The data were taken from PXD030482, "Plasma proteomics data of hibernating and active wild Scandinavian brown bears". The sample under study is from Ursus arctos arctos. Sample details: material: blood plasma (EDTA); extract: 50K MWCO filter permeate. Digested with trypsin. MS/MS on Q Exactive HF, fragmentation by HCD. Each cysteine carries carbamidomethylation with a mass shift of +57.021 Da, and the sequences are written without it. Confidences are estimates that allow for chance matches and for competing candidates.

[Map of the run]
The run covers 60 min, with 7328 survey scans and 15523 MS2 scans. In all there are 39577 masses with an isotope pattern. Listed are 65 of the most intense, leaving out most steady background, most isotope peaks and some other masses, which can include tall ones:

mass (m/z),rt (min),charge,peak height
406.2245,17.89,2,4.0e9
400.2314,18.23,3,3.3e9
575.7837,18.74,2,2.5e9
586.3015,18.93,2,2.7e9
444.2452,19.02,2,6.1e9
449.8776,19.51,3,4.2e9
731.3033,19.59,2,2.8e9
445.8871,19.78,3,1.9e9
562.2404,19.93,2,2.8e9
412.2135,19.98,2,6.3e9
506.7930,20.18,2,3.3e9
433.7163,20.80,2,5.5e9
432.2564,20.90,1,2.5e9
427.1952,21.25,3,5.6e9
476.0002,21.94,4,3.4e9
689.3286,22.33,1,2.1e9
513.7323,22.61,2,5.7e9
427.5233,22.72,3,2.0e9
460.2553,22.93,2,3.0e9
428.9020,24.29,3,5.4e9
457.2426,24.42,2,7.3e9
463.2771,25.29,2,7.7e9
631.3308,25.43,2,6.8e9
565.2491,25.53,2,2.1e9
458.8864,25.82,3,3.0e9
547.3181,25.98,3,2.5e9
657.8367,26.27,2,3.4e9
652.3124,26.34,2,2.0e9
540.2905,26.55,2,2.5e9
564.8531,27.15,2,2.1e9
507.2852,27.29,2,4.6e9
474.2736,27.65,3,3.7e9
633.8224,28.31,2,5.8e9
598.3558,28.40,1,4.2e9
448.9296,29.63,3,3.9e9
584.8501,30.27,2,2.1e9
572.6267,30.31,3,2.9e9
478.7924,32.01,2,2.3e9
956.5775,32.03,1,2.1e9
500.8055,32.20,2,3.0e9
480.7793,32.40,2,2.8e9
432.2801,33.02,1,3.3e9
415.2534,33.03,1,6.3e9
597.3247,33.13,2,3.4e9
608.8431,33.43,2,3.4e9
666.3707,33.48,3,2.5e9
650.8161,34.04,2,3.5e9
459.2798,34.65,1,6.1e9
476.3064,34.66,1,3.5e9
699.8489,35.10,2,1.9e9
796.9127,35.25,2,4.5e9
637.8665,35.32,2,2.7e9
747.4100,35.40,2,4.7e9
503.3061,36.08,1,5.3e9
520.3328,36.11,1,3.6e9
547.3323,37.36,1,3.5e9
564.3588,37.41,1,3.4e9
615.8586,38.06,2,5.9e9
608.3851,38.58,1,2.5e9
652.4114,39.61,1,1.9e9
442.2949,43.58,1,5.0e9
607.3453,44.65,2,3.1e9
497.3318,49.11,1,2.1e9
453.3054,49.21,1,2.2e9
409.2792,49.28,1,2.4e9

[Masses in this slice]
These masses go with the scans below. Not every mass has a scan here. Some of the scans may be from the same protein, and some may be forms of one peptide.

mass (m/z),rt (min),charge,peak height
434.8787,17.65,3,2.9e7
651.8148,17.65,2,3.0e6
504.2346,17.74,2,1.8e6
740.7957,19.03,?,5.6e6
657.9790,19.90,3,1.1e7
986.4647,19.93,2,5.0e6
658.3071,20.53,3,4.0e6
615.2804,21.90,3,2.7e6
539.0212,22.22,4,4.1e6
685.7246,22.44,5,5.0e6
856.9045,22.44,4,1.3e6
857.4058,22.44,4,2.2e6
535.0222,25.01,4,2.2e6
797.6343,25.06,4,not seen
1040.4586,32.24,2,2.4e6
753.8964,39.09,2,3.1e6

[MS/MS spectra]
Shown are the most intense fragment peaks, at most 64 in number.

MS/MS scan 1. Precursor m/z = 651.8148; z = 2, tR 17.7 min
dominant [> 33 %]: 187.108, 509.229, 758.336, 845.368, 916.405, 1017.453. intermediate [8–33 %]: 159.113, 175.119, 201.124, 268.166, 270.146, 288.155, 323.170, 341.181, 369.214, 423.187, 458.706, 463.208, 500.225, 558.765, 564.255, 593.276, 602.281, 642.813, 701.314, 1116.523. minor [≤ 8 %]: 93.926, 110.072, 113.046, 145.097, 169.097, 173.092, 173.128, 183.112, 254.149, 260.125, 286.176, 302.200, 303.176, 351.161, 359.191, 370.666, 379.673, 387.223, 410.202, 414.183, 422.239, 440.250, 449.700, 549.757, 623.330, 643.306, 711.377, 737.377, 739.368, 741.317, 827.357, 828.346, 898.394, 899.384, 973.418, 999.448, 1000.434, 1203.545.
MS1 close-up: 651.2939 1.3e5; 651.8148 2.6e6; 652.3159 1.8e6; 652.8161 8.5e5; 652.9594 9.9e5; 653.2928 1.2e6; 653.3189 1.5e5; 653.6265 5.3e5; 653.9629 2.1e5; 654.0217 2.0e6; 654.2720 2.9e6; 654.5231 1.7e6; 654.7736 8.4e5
Fragment matches: y_1 175.119 | y_2 303.176 | y_3 463.208 | y_4 564.255 | y_5 701.314 | y_6 758.336 | y_6++ 379.673 | y_7 845.368 | y_7++ 423.187 | y_8 916.405 | y_8++ 458.706 | y_9 1017.453 | y_9++ 509.229 | y_10 1116.523 | y_10++ 558.765 | y_11 1203.545 | y_11++ 602.281 | b_2 187.108 | b_3 286.176 | b_4 387.223 | b_8 739.368 | y_6-H2O++ 370.666 | y_7-H2O 827.357 | y_7-NH3 828.346 | y_7-H2O++ 414.183 | y_8-H2O 898.394 | y_8-NH3 899.384 | y_8-H2O++ 449.700 | y_9-H2O 999.448 | y_9-H2O++ 500.225 | y_10-H2O++ 549.757 | y_11-H2O++ 593.276 | b_2-H2O 169.097 | b_3-H2O 268.166 | b_4-H2O 369.214 | b_5-H2O 440.250 | a_2 159.113 | a_8 711.377 | p-H2O++ 642.813 | p-NH3++ 643.306 | internal TA-CO 145.097 | internal TA 173.092 | internal VT-CO 173.128 | internal VT-H2O 183.112 | internal VT 201.124 | internal TAS 260.125 | internal SVT-H2O 270.146 | internal SVT 288.155 | internal SVTA 359.191 | immonium H 110.072
Match: VSVTASGHTCQR
How sure: near certain
Protein: Plasminogen (PLG, A0A452U5Q3, Ursus maritimus)

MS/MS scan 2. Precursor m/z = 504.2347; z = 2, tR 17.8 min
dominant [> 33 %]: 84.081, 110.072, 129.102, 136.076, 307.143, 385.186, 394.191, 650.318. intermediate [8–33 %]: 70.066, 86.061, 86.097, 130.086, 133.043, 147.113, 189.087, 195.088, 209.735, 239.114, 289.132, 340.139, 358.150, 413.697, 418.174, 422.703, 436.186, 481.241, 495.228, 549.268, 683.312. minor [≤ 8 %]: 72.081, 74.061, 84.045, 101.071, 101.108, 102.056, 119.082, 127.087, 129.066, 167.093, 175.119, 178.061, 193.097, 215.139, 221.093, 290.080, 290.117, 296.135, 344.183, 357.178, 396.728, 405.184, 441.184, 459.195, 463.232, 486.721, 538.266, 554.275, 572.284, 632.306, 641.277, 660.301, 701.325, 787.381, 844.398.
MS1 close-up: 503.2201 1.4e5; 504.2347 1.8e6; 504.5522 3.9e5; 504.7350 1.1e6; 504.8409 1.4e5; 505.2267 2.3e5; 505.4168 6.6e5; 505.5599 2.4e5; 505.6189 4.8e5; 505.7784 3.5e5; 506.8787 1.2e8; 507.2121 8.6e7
Fragment matches: y_1 147.113 | y_2 307.143 | y_3 436.186 | y_4 549.268 | y_5 650.318 | y_6 787.381 | y_6++ 394.191 | y_7 844.398 | y_7++ 422.703 | b_2 221.093 | b_3 358.150 | b_4 459.195 | b_5 572.284 | b_6 701.325 | y_1-H2O 129.102 | y_1-NH3 130.086 | y_2-H2O 289.132 | y_2-NH3 290.117 | y_3-H2O 418.174 | y_5-H2O 632.306 | y_6-H2O++ 385.186 | y_7-H2O++ 413.697 | b_3-H2O 340.139 | b_4-H2O 441.184 | b_5-H2O 554.275 | b_6-H2O 683.312 | a_2 193.097 | p-H2O++ 495.228 | internal GH-CO 167.093 | internal GH 195.088 | internal TL 215.139 | internal HT 239.114 | internal EC 290.080 | internal GHT 296.135 | internal TLE 344.183 | internal HTLE 481.241 | immonium T 74.061 | immonium E-H2O 84.045 | immonium K-NH3 84.081 | immonium L/I 86.097 | immonium K 101.108 | immonium E 102.056 | immonium H 110.072 | immonium C(cam) 133.043 | immonium Y 136.076
Match: YGHTLECK
How sure: near certain
Protein: Thiol proteinase inhibitor (KNG1, A0A384D9F9, Ursus maritimus)

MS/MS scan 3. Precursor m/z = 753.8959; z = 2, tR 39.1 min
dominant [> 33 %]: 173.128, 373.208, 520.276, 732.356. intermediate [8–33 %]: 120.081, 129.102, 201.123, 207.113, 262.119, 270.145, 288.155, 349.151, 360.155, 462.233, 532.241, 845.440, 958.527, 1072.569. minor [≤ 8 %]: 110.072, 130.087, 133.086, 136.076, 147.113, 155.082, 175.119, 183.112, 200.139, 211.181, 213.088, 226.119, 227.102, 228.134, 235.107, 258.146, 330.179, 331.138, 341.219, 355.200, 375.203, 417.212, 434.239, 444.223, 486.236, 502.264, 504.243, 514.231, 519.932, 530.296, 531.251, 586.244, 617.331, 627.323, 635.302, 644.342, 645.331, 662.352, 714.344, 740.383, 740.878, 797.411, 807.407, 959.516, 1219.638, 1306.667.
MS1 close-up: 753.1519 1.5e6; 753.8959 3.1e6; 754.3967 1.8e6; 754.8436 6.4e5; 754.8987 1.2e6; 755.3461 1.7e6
Fragment matches: y_1 147.113 | y_3 373.208 | y_4 520.276 | y_5 635.302 | y_6 732.356 | y_7 845.440 | y_8 958.527 | y_9 1072.569 | y_10 1219.638 | y_11 1306.667 | b_2 201.123 | b_3 288.155 | b_6 662.352 | y_1-H2O 129.102 | y_1-NH3 130.087 | y_2-H2O 258.146 | y_3-H2O 355.200 | y_4-H2O 502.264 | y_6-H2O 714.344 | b_2-H2O 183.112 | b_3-H2O 270.145 | b_4-H2O 417.212 | b_5-H2O 531.251 | b_5-NH3 532.241 | b_6-H2O 644.342 | a_2 173.128 | internal NL-CO 200.139 | internal SF-CO 207.113 | internal PD 213.088 | internal PE 227.102 | internal NL 228.134 | internal SF 235.107 | internal FN 262.119 | internal SFN-H2O 331.138 | internal NLI 341.219 | internal SFN 349.151 | internal PDF 360.155 | internal FNL 375.203 | internal LSFN 462.233 | immonium F 120.081
Match: SLSFNLIPDFPEK
How sure: near certain
Protein: Thiol proteinase inhibitor (KNG1, A0A384D9F9, Ursus maritimus)

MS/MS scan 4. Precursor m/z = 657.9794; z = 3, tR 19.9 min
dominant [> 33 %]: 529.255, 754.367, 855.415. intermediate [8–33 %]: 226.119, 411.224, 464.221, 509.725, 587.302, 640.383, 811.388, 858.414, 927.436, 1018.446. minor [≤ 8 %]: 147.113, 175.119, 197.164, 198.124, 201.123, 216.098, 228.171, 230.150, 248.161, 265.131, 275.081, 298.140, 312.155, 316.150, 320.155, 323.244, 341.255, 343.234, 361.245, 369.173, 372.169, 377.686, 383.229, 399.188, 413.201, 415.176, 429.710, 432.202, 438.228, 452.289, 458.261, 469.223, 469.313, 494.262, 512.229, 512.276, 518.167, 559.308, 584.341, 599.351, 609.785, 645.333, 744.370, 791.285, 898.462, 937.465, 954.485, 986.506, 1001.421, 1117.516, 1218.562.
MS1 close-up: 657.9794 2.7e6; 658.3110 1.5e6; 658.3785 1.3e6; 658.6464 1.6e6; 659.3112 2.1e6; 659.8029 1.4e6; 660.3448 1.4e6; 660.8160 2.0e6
Fragment matches: y_1 175.119 | y_3 432.202 | y_4 529.255 | y_4++ 265.131 | y_6 754.367 | y_6++ 377.686 | y_7 855.415 | y_8 954.485 | b_2 228.171 | b_3 341.255 | b_4 469.313 | b_5 584.341 | b_6 744.370 | b_7 858.414 | b_7++ 429.710 | b_8 1018.446 | b_8++ 509.725 | b_9 1117.516 | b_10 1218.562 | b_10++ 609.785 | y_3-NH3 415.176 | y_4-NH3 512.229 | y_6-NH3++ 369.173 | y_8-NH3 937.465 | b_3-H2O 323.244 | b_4-NH3 452.289 | b_8-NH3 1001.421 | internal PQ-CO 198.124 | internal VT 201.123 | internal PQ 226.119 | internal CN 275.081 | internal QDCN 518.167
Match: KVIQDCNCVTPQPPCR
How sure: near certain
Protein: Ig-like domain-containing protein (A0A452VK96, Ursus maritimus)

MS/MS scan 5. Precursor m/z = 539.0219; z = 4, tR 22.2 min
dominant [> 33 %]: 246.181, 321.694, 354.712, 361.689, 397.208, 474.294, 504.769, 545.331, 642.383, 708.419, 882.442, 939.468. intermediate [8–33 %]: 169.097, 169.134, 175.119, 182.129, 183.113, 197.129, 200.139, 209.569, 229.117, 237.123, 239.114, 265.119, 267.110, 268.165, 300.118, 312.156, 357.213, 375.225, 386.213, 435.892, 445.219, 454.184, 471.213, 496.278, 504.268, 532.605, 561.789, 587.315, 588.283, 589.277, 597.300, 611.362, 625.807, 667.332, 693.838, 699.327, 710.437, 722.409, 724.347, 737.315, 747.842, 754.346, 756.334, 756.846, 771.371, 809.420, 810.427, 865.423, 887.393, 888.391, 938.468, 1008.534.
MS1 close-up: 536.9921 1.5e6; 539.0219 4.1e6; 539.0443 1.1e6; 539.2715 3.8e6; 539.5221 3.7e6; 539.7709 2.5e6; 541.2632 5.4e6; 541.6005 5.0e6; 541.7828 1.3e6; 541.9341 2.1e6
Fragment matches: y_2 246.181 | y_3 375.225 | y_4 474.294 | y_5 545.331 | y_6 642.383 | y_6++ 321.694 | b_4 471.213 | b_6 754.346 | b_7 882.442 | b_10++ 597.300 | b_11++ 625.807 | b_12++ 699.327 | y_3-H2O 357.213 | b_4-NH3 454.184 | b_6-NH3 737.315 | b_7-NH3 865.423 | b_13-NH3++ 747.842 | internal PAV 268.165 | internal PVN[Deamidated] 312.156 | internal PAVE 397.208 | internal PAVEV 496.278 | internal PGRPWK 722.409
Match: CPGRPWKPVN[Deamidated]GM[Oxidation]NPAVEVK
How sure: very likely
Protein: Thiol proteinase inhibitor (KNG1, A0A384D9F9, Ursus maritimus)

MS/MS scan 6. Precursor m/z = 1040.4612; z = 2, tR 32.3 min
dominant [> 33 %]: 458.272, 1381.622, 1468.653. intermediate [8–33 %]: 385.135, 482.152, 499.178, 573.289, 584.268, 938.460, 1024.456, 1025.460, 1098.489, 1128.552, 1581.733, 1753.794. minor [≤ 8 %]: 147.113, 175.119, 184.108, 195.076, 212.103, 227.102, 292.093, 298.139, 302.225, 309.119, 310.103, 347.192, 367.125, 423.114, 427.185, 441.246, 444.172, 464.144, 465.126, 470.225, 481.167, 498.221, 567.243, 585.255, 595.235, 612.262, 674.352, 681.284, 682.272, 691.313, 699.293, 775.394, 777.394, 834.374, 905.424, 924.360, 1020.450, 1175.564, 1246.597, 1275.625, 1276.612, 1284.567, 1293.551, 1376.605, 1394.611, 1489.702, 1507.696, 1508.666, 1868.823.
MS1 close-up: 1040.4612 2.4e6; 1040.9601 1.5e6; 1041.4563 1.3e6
Fragment matches: y_1 175.119 | y_4 458.272 | y_6 674.352 | y_7 775.394 | y_8 938.460 | y_9 1098.489 | y_10 1284.567 | y_11 1381.622 | y_11++ 691.313 | y_12 1468.653 | y_13 1581.733 | y_15 1753.794 | y_16 1868.823 | b_2 212.103 | b_5 499.178 | b_6 612.262 | b_7 699.293 | y_4-NH3 441.246 | b_2-NH3 195.076 | b_3-H2O 309.119 | b_3-NH3 310.103 | b_4-NH3 367.125 | b_5-H2O 481.167 | b_5-NH3 482.152 | b_6-NH3 595.235 | b_7-H2O 681.284 | b_7-NH3 682.272 | a_2 184.108 | a_6 584.268 | internal PDGD 385.135 | internal PWC 444.172 | internal PDGDI 498.221 | internal PDGDIS 585.255
Match: NPDGDISPWCYTTDPSVR
How sure: near certain
Protein: Plasminogen (PLG, A0A452U5Q3, Ursus maritimus)

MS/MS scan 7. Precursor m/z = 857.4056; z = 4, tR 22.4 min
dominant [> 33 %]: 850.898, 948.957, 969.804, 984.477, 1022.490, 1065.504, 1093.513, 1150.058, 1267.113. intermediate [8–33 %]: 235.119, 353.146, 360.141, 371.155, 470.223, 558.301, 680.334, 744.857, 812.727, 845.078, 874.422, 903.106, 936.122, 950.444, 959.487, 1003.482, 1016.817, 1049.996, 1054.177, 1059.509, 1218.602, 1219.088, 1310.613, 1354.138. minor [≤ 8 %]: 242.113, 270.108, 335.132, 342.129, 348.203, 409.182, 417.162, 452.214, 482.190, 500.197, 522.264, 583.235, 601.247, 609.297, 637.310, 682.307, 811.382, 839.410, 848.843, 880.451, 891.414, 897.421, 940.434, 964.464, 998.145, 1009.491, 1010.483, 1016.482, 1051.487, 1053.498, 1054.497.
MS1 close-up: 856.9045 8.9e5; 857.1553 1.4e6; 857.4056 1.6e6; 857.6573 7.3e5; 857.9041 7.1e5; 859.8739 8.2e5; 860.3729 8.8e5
Fragment matches: y_5 558.301 | y_9 959.487 | y_12++ 680.334 | y_13++ 744.857 | y_15++ 850.898 | y_17++ 948.957 | y_18++ 984.477 | y_19++ 1049.996 | y_20++ 1093.513 | y_21++ 1150.058 | y_22+++ 812.727 | y_23++ 1267.113 | y_23+++ 845.078 | y_25++ 1354.138 | y_25+++ 903.106 | y_26+++ 936.122 | y_27+++ 969.804 | y_28+++ 1003.482 | y_29+++ 1022.490 | y_30+++ 1065.504 | b_3 360.141 | b_4 417.162 | y_17-NH3++ 940.434 | b_3-H2O 342.129 | b_5-H2O 500.197 | b_6-H2O 601.247 | internal PH 235.119 | internal PHI 348.203 | internal SSPH 409.182 | internal PHISMA 637.310
Match: TEEGTTVSSPHISMAPVPDEERDSGKEQGPTR at M+2
How sure: near certain
Protein: Thiol proteinase inhibitor (KNG1, A0A384D9F9, Ursus maritimus)

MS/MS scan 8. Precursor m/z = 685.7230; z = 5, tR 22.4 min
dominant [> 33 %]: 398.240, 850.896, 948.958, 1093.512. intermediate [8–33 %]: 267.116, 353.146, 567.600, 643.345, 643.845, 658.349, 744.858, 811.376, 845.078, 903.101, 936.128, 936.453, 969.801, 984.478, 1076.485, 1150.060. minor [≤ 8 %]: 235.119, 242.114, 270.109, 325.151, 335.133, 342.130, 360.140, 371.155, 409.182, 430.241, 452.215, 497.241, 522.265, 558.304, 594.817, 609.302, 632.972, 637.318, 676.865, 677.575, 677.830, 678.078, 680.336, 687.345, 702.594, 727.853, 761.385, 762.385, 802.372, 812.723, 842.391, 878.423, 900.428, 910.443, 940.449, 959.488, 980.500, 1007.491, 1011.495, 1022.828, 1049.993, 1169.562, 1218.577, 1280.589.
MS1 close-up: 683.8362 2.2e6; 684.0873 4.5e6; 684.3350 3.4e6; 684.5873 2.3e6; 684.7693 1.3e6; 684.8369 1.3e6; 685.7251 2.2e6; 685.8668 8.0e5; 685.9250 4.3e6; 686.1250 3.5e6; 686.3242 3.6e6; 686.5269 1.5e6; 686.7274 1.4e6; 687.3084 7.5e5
Fragment matches: y_4 430.241 | y_5 558.304 | y_6 687.345 | y_9 959.488 | y_12++ 680.336 | y_13++ 744.858 | y_14++ 802.372 | y_15++ 850.896 | y_15+++ 567.600 | y_16++ 900.428 | y_17++ 948.958 | y_17+++ 632.972 | y_18++ 984.478 | y_19++ 1049.993 | y_20++ 1093.512 | y_21++ 1150.060 | y_22++ 1218.577 | y_22+++ 812.723 | y_23+++ 845.078 | y_25+++ 903.101 | y_26+++ 936.128 | y_27+++ 969.801 | b_3 360.140 | y_15-NH3++ 842.391 | y_17-NH3++ 940.449 | b_3-H2O 342.130 | internal PH 235.119 | internal SSPH 409.182 | internal PHISMA 637.318
Match: TEEGTTVSSPHISMAPVPDEERDSGKEQGPTR
How sure: near certain
Protein: Thiol proteinase inhibitor (KNG1, A0A384D9F9, Ursus maritimus)

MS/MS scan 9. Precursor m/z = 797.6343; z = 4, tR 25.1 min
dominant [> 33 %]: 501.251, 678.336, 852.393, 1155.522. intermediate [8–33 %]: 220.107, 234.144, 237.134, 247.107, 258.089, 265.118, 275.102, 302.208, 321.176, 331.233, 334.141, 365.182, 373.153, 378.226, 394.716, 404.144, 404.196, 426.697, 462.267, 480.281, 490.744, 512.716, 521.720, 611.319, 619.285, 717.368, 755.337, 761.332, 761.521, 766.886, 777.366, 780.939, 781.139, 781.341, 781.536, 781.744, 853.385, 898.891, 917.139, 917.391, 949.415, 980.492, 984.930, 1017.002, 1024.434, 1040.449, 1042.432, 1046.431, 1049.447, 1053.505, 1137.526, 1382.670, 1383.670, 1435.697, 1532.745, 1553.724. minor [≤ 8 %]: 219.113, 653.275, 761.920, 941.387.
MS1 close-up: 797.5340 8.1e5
Fragment matches: y_3 404.196 | y_4 501.251 | y_13 1553.724 | y_13++ 777.366 | y_18++ 1017.002 | y_18+++ 678.336 | b_5 653.275 | b_8 941.387 | b_9 1042.432 | b_9++ 521.720 | b_10 1155.522 | b_9-H2O 1024.434 | b_9-H2O++ 512.716 | b_25-H2O++ 1383.670 | internal PPVSV 480.281
Match: CQVQHSSNTLPPVSVPCKDPCPVVPPCK
How sure: very likely
Protein: Ig-like domain-containing protein (A0A452QNT5, Ursus americanus)

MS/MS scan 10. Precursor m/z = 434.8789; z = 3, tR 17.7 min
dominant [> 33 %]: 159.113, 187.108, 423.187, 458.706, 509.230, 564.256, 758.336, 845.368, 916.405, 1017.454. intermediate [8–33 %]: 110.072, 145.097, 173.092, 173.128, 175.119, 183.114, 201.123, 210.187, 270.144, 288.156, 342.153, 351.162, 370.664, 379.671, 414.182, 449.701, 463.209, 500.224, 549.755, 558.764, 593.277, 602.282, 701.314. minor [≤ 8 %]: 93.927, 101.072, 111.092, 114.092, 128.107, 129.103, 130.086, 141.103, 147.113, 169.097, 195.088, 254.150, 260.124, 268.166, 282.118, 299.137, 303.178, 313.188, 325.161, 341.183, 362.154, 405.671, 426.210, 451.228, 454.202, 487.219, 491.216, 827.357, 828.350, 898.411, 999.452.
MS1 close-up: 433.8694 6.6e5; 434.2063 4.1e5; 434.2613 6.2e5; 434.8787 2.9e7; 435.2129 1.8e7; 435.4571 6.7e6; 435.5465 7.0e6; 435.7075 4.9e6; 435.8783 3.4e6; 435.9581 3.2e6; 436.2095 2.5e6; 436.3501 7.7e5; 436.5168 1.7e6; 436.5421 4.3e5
The same neutral mass as scan 1, in a different charge state and at about the same time. Shared peaks include scan 1's y_7, y_7++, y_8, y_8++, y_9, y_9++, y_10++ and y_11++.
Fragment matches: y_1 175.119 | y_2 303.178 | y_3 463.209 | y_4 564.256 | y_5 701.314 | y_5++ 351.162 | y_6 758.336 | y_6++ 379.671 | y_7 845.368 | y_7++ 423.187 | y_8 916.405 | y_8++ 458.706 | y_9 1017.454 | y_9++ 509.230 | y_10++ 558.764 | y_11++ 602.282 | b_2 187.108 | y_5-H2O++ 342.153 | y_6-H2O++ 370.664 | y_7-H2O 827.357 | y_7-H2O++ 414.182 | y_8-H2O++ 449.701 | y_9-H2O++ 500.224 | y_10-H2O++ 549.755 | y_11-H2O++ 593.277 | b_2-H2O 169.097 | b_3-H2O 268.166 | a_2 159.113 | internal TA-CO 145.097 | internal TA 173.092 | internal VT-CO 173.128 | internal VT-H2O 183.114 | internal GH 195.088 | internal VT 201.123 | internal TAS 260.124 | internal SVT-H2O 270.144 | internal SGH 282.118 | internal SVT 288.156 | immonium Q 101.072 | immonium H 110.072
Match: VSVTASGHTCQR
How sure: near certain
Protein: Plasminogen (PLG, A0A452U5Q3, Ursus maritimus)

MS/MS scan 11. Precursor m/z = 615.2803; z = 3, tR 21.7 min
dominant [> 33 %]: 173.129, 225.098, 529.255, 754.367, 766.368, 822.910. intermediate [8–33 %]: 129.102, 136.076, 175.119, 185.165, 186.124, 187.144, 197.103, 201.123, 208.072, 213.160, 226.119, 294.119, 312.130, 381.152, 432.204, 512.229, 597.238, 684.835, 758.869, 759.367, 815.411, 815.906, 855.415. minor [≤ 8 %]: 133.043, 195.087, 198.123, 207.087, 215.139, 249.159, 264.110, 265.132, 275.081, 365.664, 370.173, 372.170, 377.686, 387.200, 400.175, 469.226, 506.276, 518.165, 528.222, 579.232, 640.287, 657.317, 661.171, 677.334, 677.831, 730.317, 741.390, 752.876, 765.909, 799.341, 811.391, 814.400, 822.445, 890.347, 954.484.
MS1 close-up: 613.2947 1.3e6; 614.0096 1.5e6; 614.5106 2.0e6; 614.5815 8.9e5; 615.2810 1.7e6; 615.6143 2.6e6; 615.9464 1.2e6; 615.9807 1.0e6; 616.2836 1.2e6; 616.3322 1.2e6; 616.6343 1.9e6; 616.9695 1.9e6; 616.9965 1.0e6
Against scan 4, the neutral mass is about 128.10 Da lighter. Recurring here: that scan's y_1, y_3, y_4, y_4++, y_6, y_6++, y_7 and y_8. Shifted by that mass: scan 4's b_3 to 213.160 (b_2 here), b_7 to 730.317 (b_6 here), b_8 to 890.347 (b_7 here).
Fragment matches: y_1 175.119 | y_3 432.204 | y_4 529.255 | y_4++ 265.132 | y_5 657.317 | y_6 754.367 | y_6++ 377.686 | y_7 855.415 | y_8 954.484 | b_2 213.160 | b_6 730.317 | b_7 890.347 | y_4-NH3 512.229 | y_5-NH3 640.287 | y_8-NH3++ 469.226 | a_2 185.165 | internal QDCN 518.165 | immonium C(cam) 133.043
Match: VIQDCNCVTPQPPCR
How sure: near certain
Protein: Ig-like domain-containing protein (A0A452VK96, Ursus maritimus)

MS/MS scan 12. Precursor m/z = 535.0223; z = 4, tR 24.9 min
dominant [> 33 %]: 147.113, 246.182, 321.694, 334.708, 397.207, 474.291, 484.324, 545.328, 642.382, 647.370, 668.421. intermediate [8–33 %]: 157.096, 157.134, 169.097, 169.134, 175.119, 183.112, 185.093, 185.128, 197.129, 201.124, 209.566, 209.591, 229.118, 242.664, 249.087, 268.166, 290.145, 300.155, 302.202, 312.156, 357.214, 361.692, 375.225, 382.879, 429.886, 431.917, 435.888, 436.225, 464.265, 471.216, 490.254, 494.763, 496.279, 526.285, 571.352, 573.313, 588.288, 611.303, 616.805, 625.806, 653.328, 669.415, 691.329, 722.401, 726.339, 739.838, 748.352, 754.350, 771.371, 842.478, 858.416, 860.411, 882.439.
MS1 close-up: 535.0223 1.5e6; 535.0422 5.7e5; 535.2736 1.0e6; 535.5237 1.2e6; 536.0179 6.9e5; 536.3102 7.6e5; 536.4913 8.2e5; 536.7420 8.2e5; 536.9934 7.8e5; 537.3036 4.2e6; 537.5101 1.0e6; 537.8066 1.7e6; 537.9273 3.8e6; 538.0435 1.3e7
Compared with scan 5, this peptide measures about 16.00 Da lighter. Recurring here: that scan's b_7, b_11++, y_2, y_3, y_4, y_5, y_6 and y_6++. Moved by the same mass, divided by the ion's charge: scan 5's b_12++ to 691.329.
Fragment matches: y_1 147.113 | y_2 246.182 | y_3 375.225 | y_4 474.291 | y_5 545.328 | y_6 642.382 | y_6++ 321.694 | b_4 471.216 | b_6 754.350 | b_7 882.439 | b_8++ 490.254 | b_11++ 625.806 | b_12++ 691.329 | b_13++ 748.352 | b_16+++ 588.288 | y_3-H2O 357.214 | b_11-H2O++ 616.805 | b_13-NH3++ 739.838 | internal PAV 268.166 | internal AVE 300.155 | internal PVN[Deamidated] 312.156 | internal PAVE 397.207 | internal PAVEV 496.279
Match: CPGRPWKPVN[Deamidated]GMNPAVEVK
How sure: very likely
Protein: Thiol proteinase inhibitor (KNG1, A0A384D9F9, Ursus maritimus)

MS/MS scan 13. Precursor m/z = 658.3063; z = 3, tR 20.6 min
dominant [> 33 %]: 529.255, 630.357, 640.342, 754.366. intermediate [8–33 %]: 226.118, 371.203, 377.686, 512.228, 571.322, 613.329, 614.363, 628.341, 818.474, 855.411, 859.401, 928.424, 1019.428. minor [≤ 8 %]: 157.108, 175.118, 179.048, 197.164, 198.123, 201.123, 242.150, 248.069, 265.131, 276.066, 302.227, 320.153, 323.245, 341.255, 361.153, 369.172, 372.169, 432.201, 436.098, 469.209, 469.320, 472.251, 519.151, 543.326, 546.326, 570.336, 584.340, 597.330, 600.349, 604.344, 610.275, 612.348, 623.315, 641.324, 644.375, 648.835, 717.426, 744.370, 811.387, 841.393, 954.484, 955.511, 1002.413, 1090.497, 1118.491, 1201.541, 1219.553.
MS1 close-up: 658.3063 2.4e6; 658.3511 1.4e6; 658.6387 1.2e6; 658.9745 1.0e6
Relative to scan 4, this peptide measures about 0.98 Da heavier. Shared peaks include that scan's y_1, y_3, y_4, y_4++, y_6, y_6++, y_7 and y_8. Shifted by that mass, divided by the ion's charge: that scan's b_7 to 859.401, b_8 to 1019.428, b_9 to 1118.491, b_10 to 1219.553, b_10++ to 610.275.
Fragment matches: y_1 175.118 | y_3 432.201 | y_4 529.255 | y_4++ 265.131 | y_6 754.366 | y_6++ 377.686 | y_7 855.411 | y_8 954.484 | b_3 341.255 | b_4 469.320 | b_5 584.340 | b_6 744.370 | b_7 859.401 | b_8 1019.428 | b_9 1118.491 | b_10 1219.553 | b_10++ 610.275 | y_1-H2O 157.108 | y_4-NH3 512.228 | y_6-NH3++ 369.172 | b_3-H2O 323.245 | b_7-H2O 841.393 | b_8-NH3 1002.413 | b_10-H2O 1201.541 | a_9 1090.497 | internal PQ-CO 198.123 | internal VT 201.123 | internal PQ 226.118 | internal IQ 242.150 | internal DC-CO 248.069 | internal DC 276.066 | internal CVT 361.153 | internal CN[Deamidated]C 436.098 | internal QDCN[Deamidated] 519.151
Match: KVIQDCN[Deamidated]CVTPQPPCR
How sure: near certain
Protein: Ig-like domain-containing protein (A0A452VK96, Ursus maritimus)

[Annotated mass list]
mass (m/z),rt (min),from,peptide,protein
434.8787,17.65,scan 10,VSVTASGHTCQR,PLG
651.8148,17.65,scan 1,VSVTASGHTCQR,PLG
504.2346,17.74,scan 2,YGHTLECK,KNG1
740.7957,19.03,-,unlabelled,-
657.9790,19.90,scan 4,KVIQDCNCVTPQPPCR,Ig-like domain-containing protein (A0A452VK96)
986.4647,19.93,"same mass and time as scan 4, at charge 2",KVIQDCNCVTPQPPCR,Ig-like domain-containing protein (A0A452VK96)
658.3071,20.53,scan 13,KVIQDCN[Deamidated]CVTPQPPCR,Ig-like domain-containing protein (A0A452VK96)
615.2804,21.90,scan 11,VIQDCNCVTPQPPCR,Ig-like domain-containing protein (A0A452VK96)
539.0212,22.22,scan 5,CPGRPWKPVN[Deamidated]GM[Oxidation]NPAVEVK,KNG1
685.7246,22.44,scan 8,TEEGTTVSSPHISMAPVPDEERDSGKEQGPTR,KNG1
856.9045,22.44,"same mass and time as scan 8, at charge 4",TEEGTTVSSPHISMAPVPDEERDSGKEQGPTR,KNG1
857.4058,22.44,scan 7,TEEGTTVSSPHISMAPVPDEERDSGKEQGPTR at M+2,KNG1
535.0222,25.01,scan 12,CPGRPWKPVN[Deamidated]GMNPAVEVK,KNG1
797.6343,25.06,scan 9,CQVQHSSNTLPPVSVPCKDPCPVVPPCK,Ig-like domain-containing protein (A0A452QNT5)
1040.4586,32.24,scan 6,NPDGDISPWCYTTDPSVR,PLG
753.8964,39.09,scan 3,SLSFNLIPDFPEK,KNG1

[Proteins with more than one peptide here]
- Scans 1, 6 and 10: 2 peptides of Plasminogen (PLG, A0A452U5Q3, Ursus maritimus). These scans cover residues 287-298 and 430-447 of its 812 residues.
- Scans 2, 3, 5, 7, 8 and 12: 4 peptides of Thiol proteinase inhibitor (KNG1, A0A384D9F9, Ursus maritimus). These scans cover residues 343-350, 394-425, 584-596 and 601-619 of its 631 residues.
- Scans 4, 11 and 13: 2 peptides of Ig-like domain-containing protein (A0A452VK96, Ursus maritimus). These scans cover residues 90-105 of its 391 residues.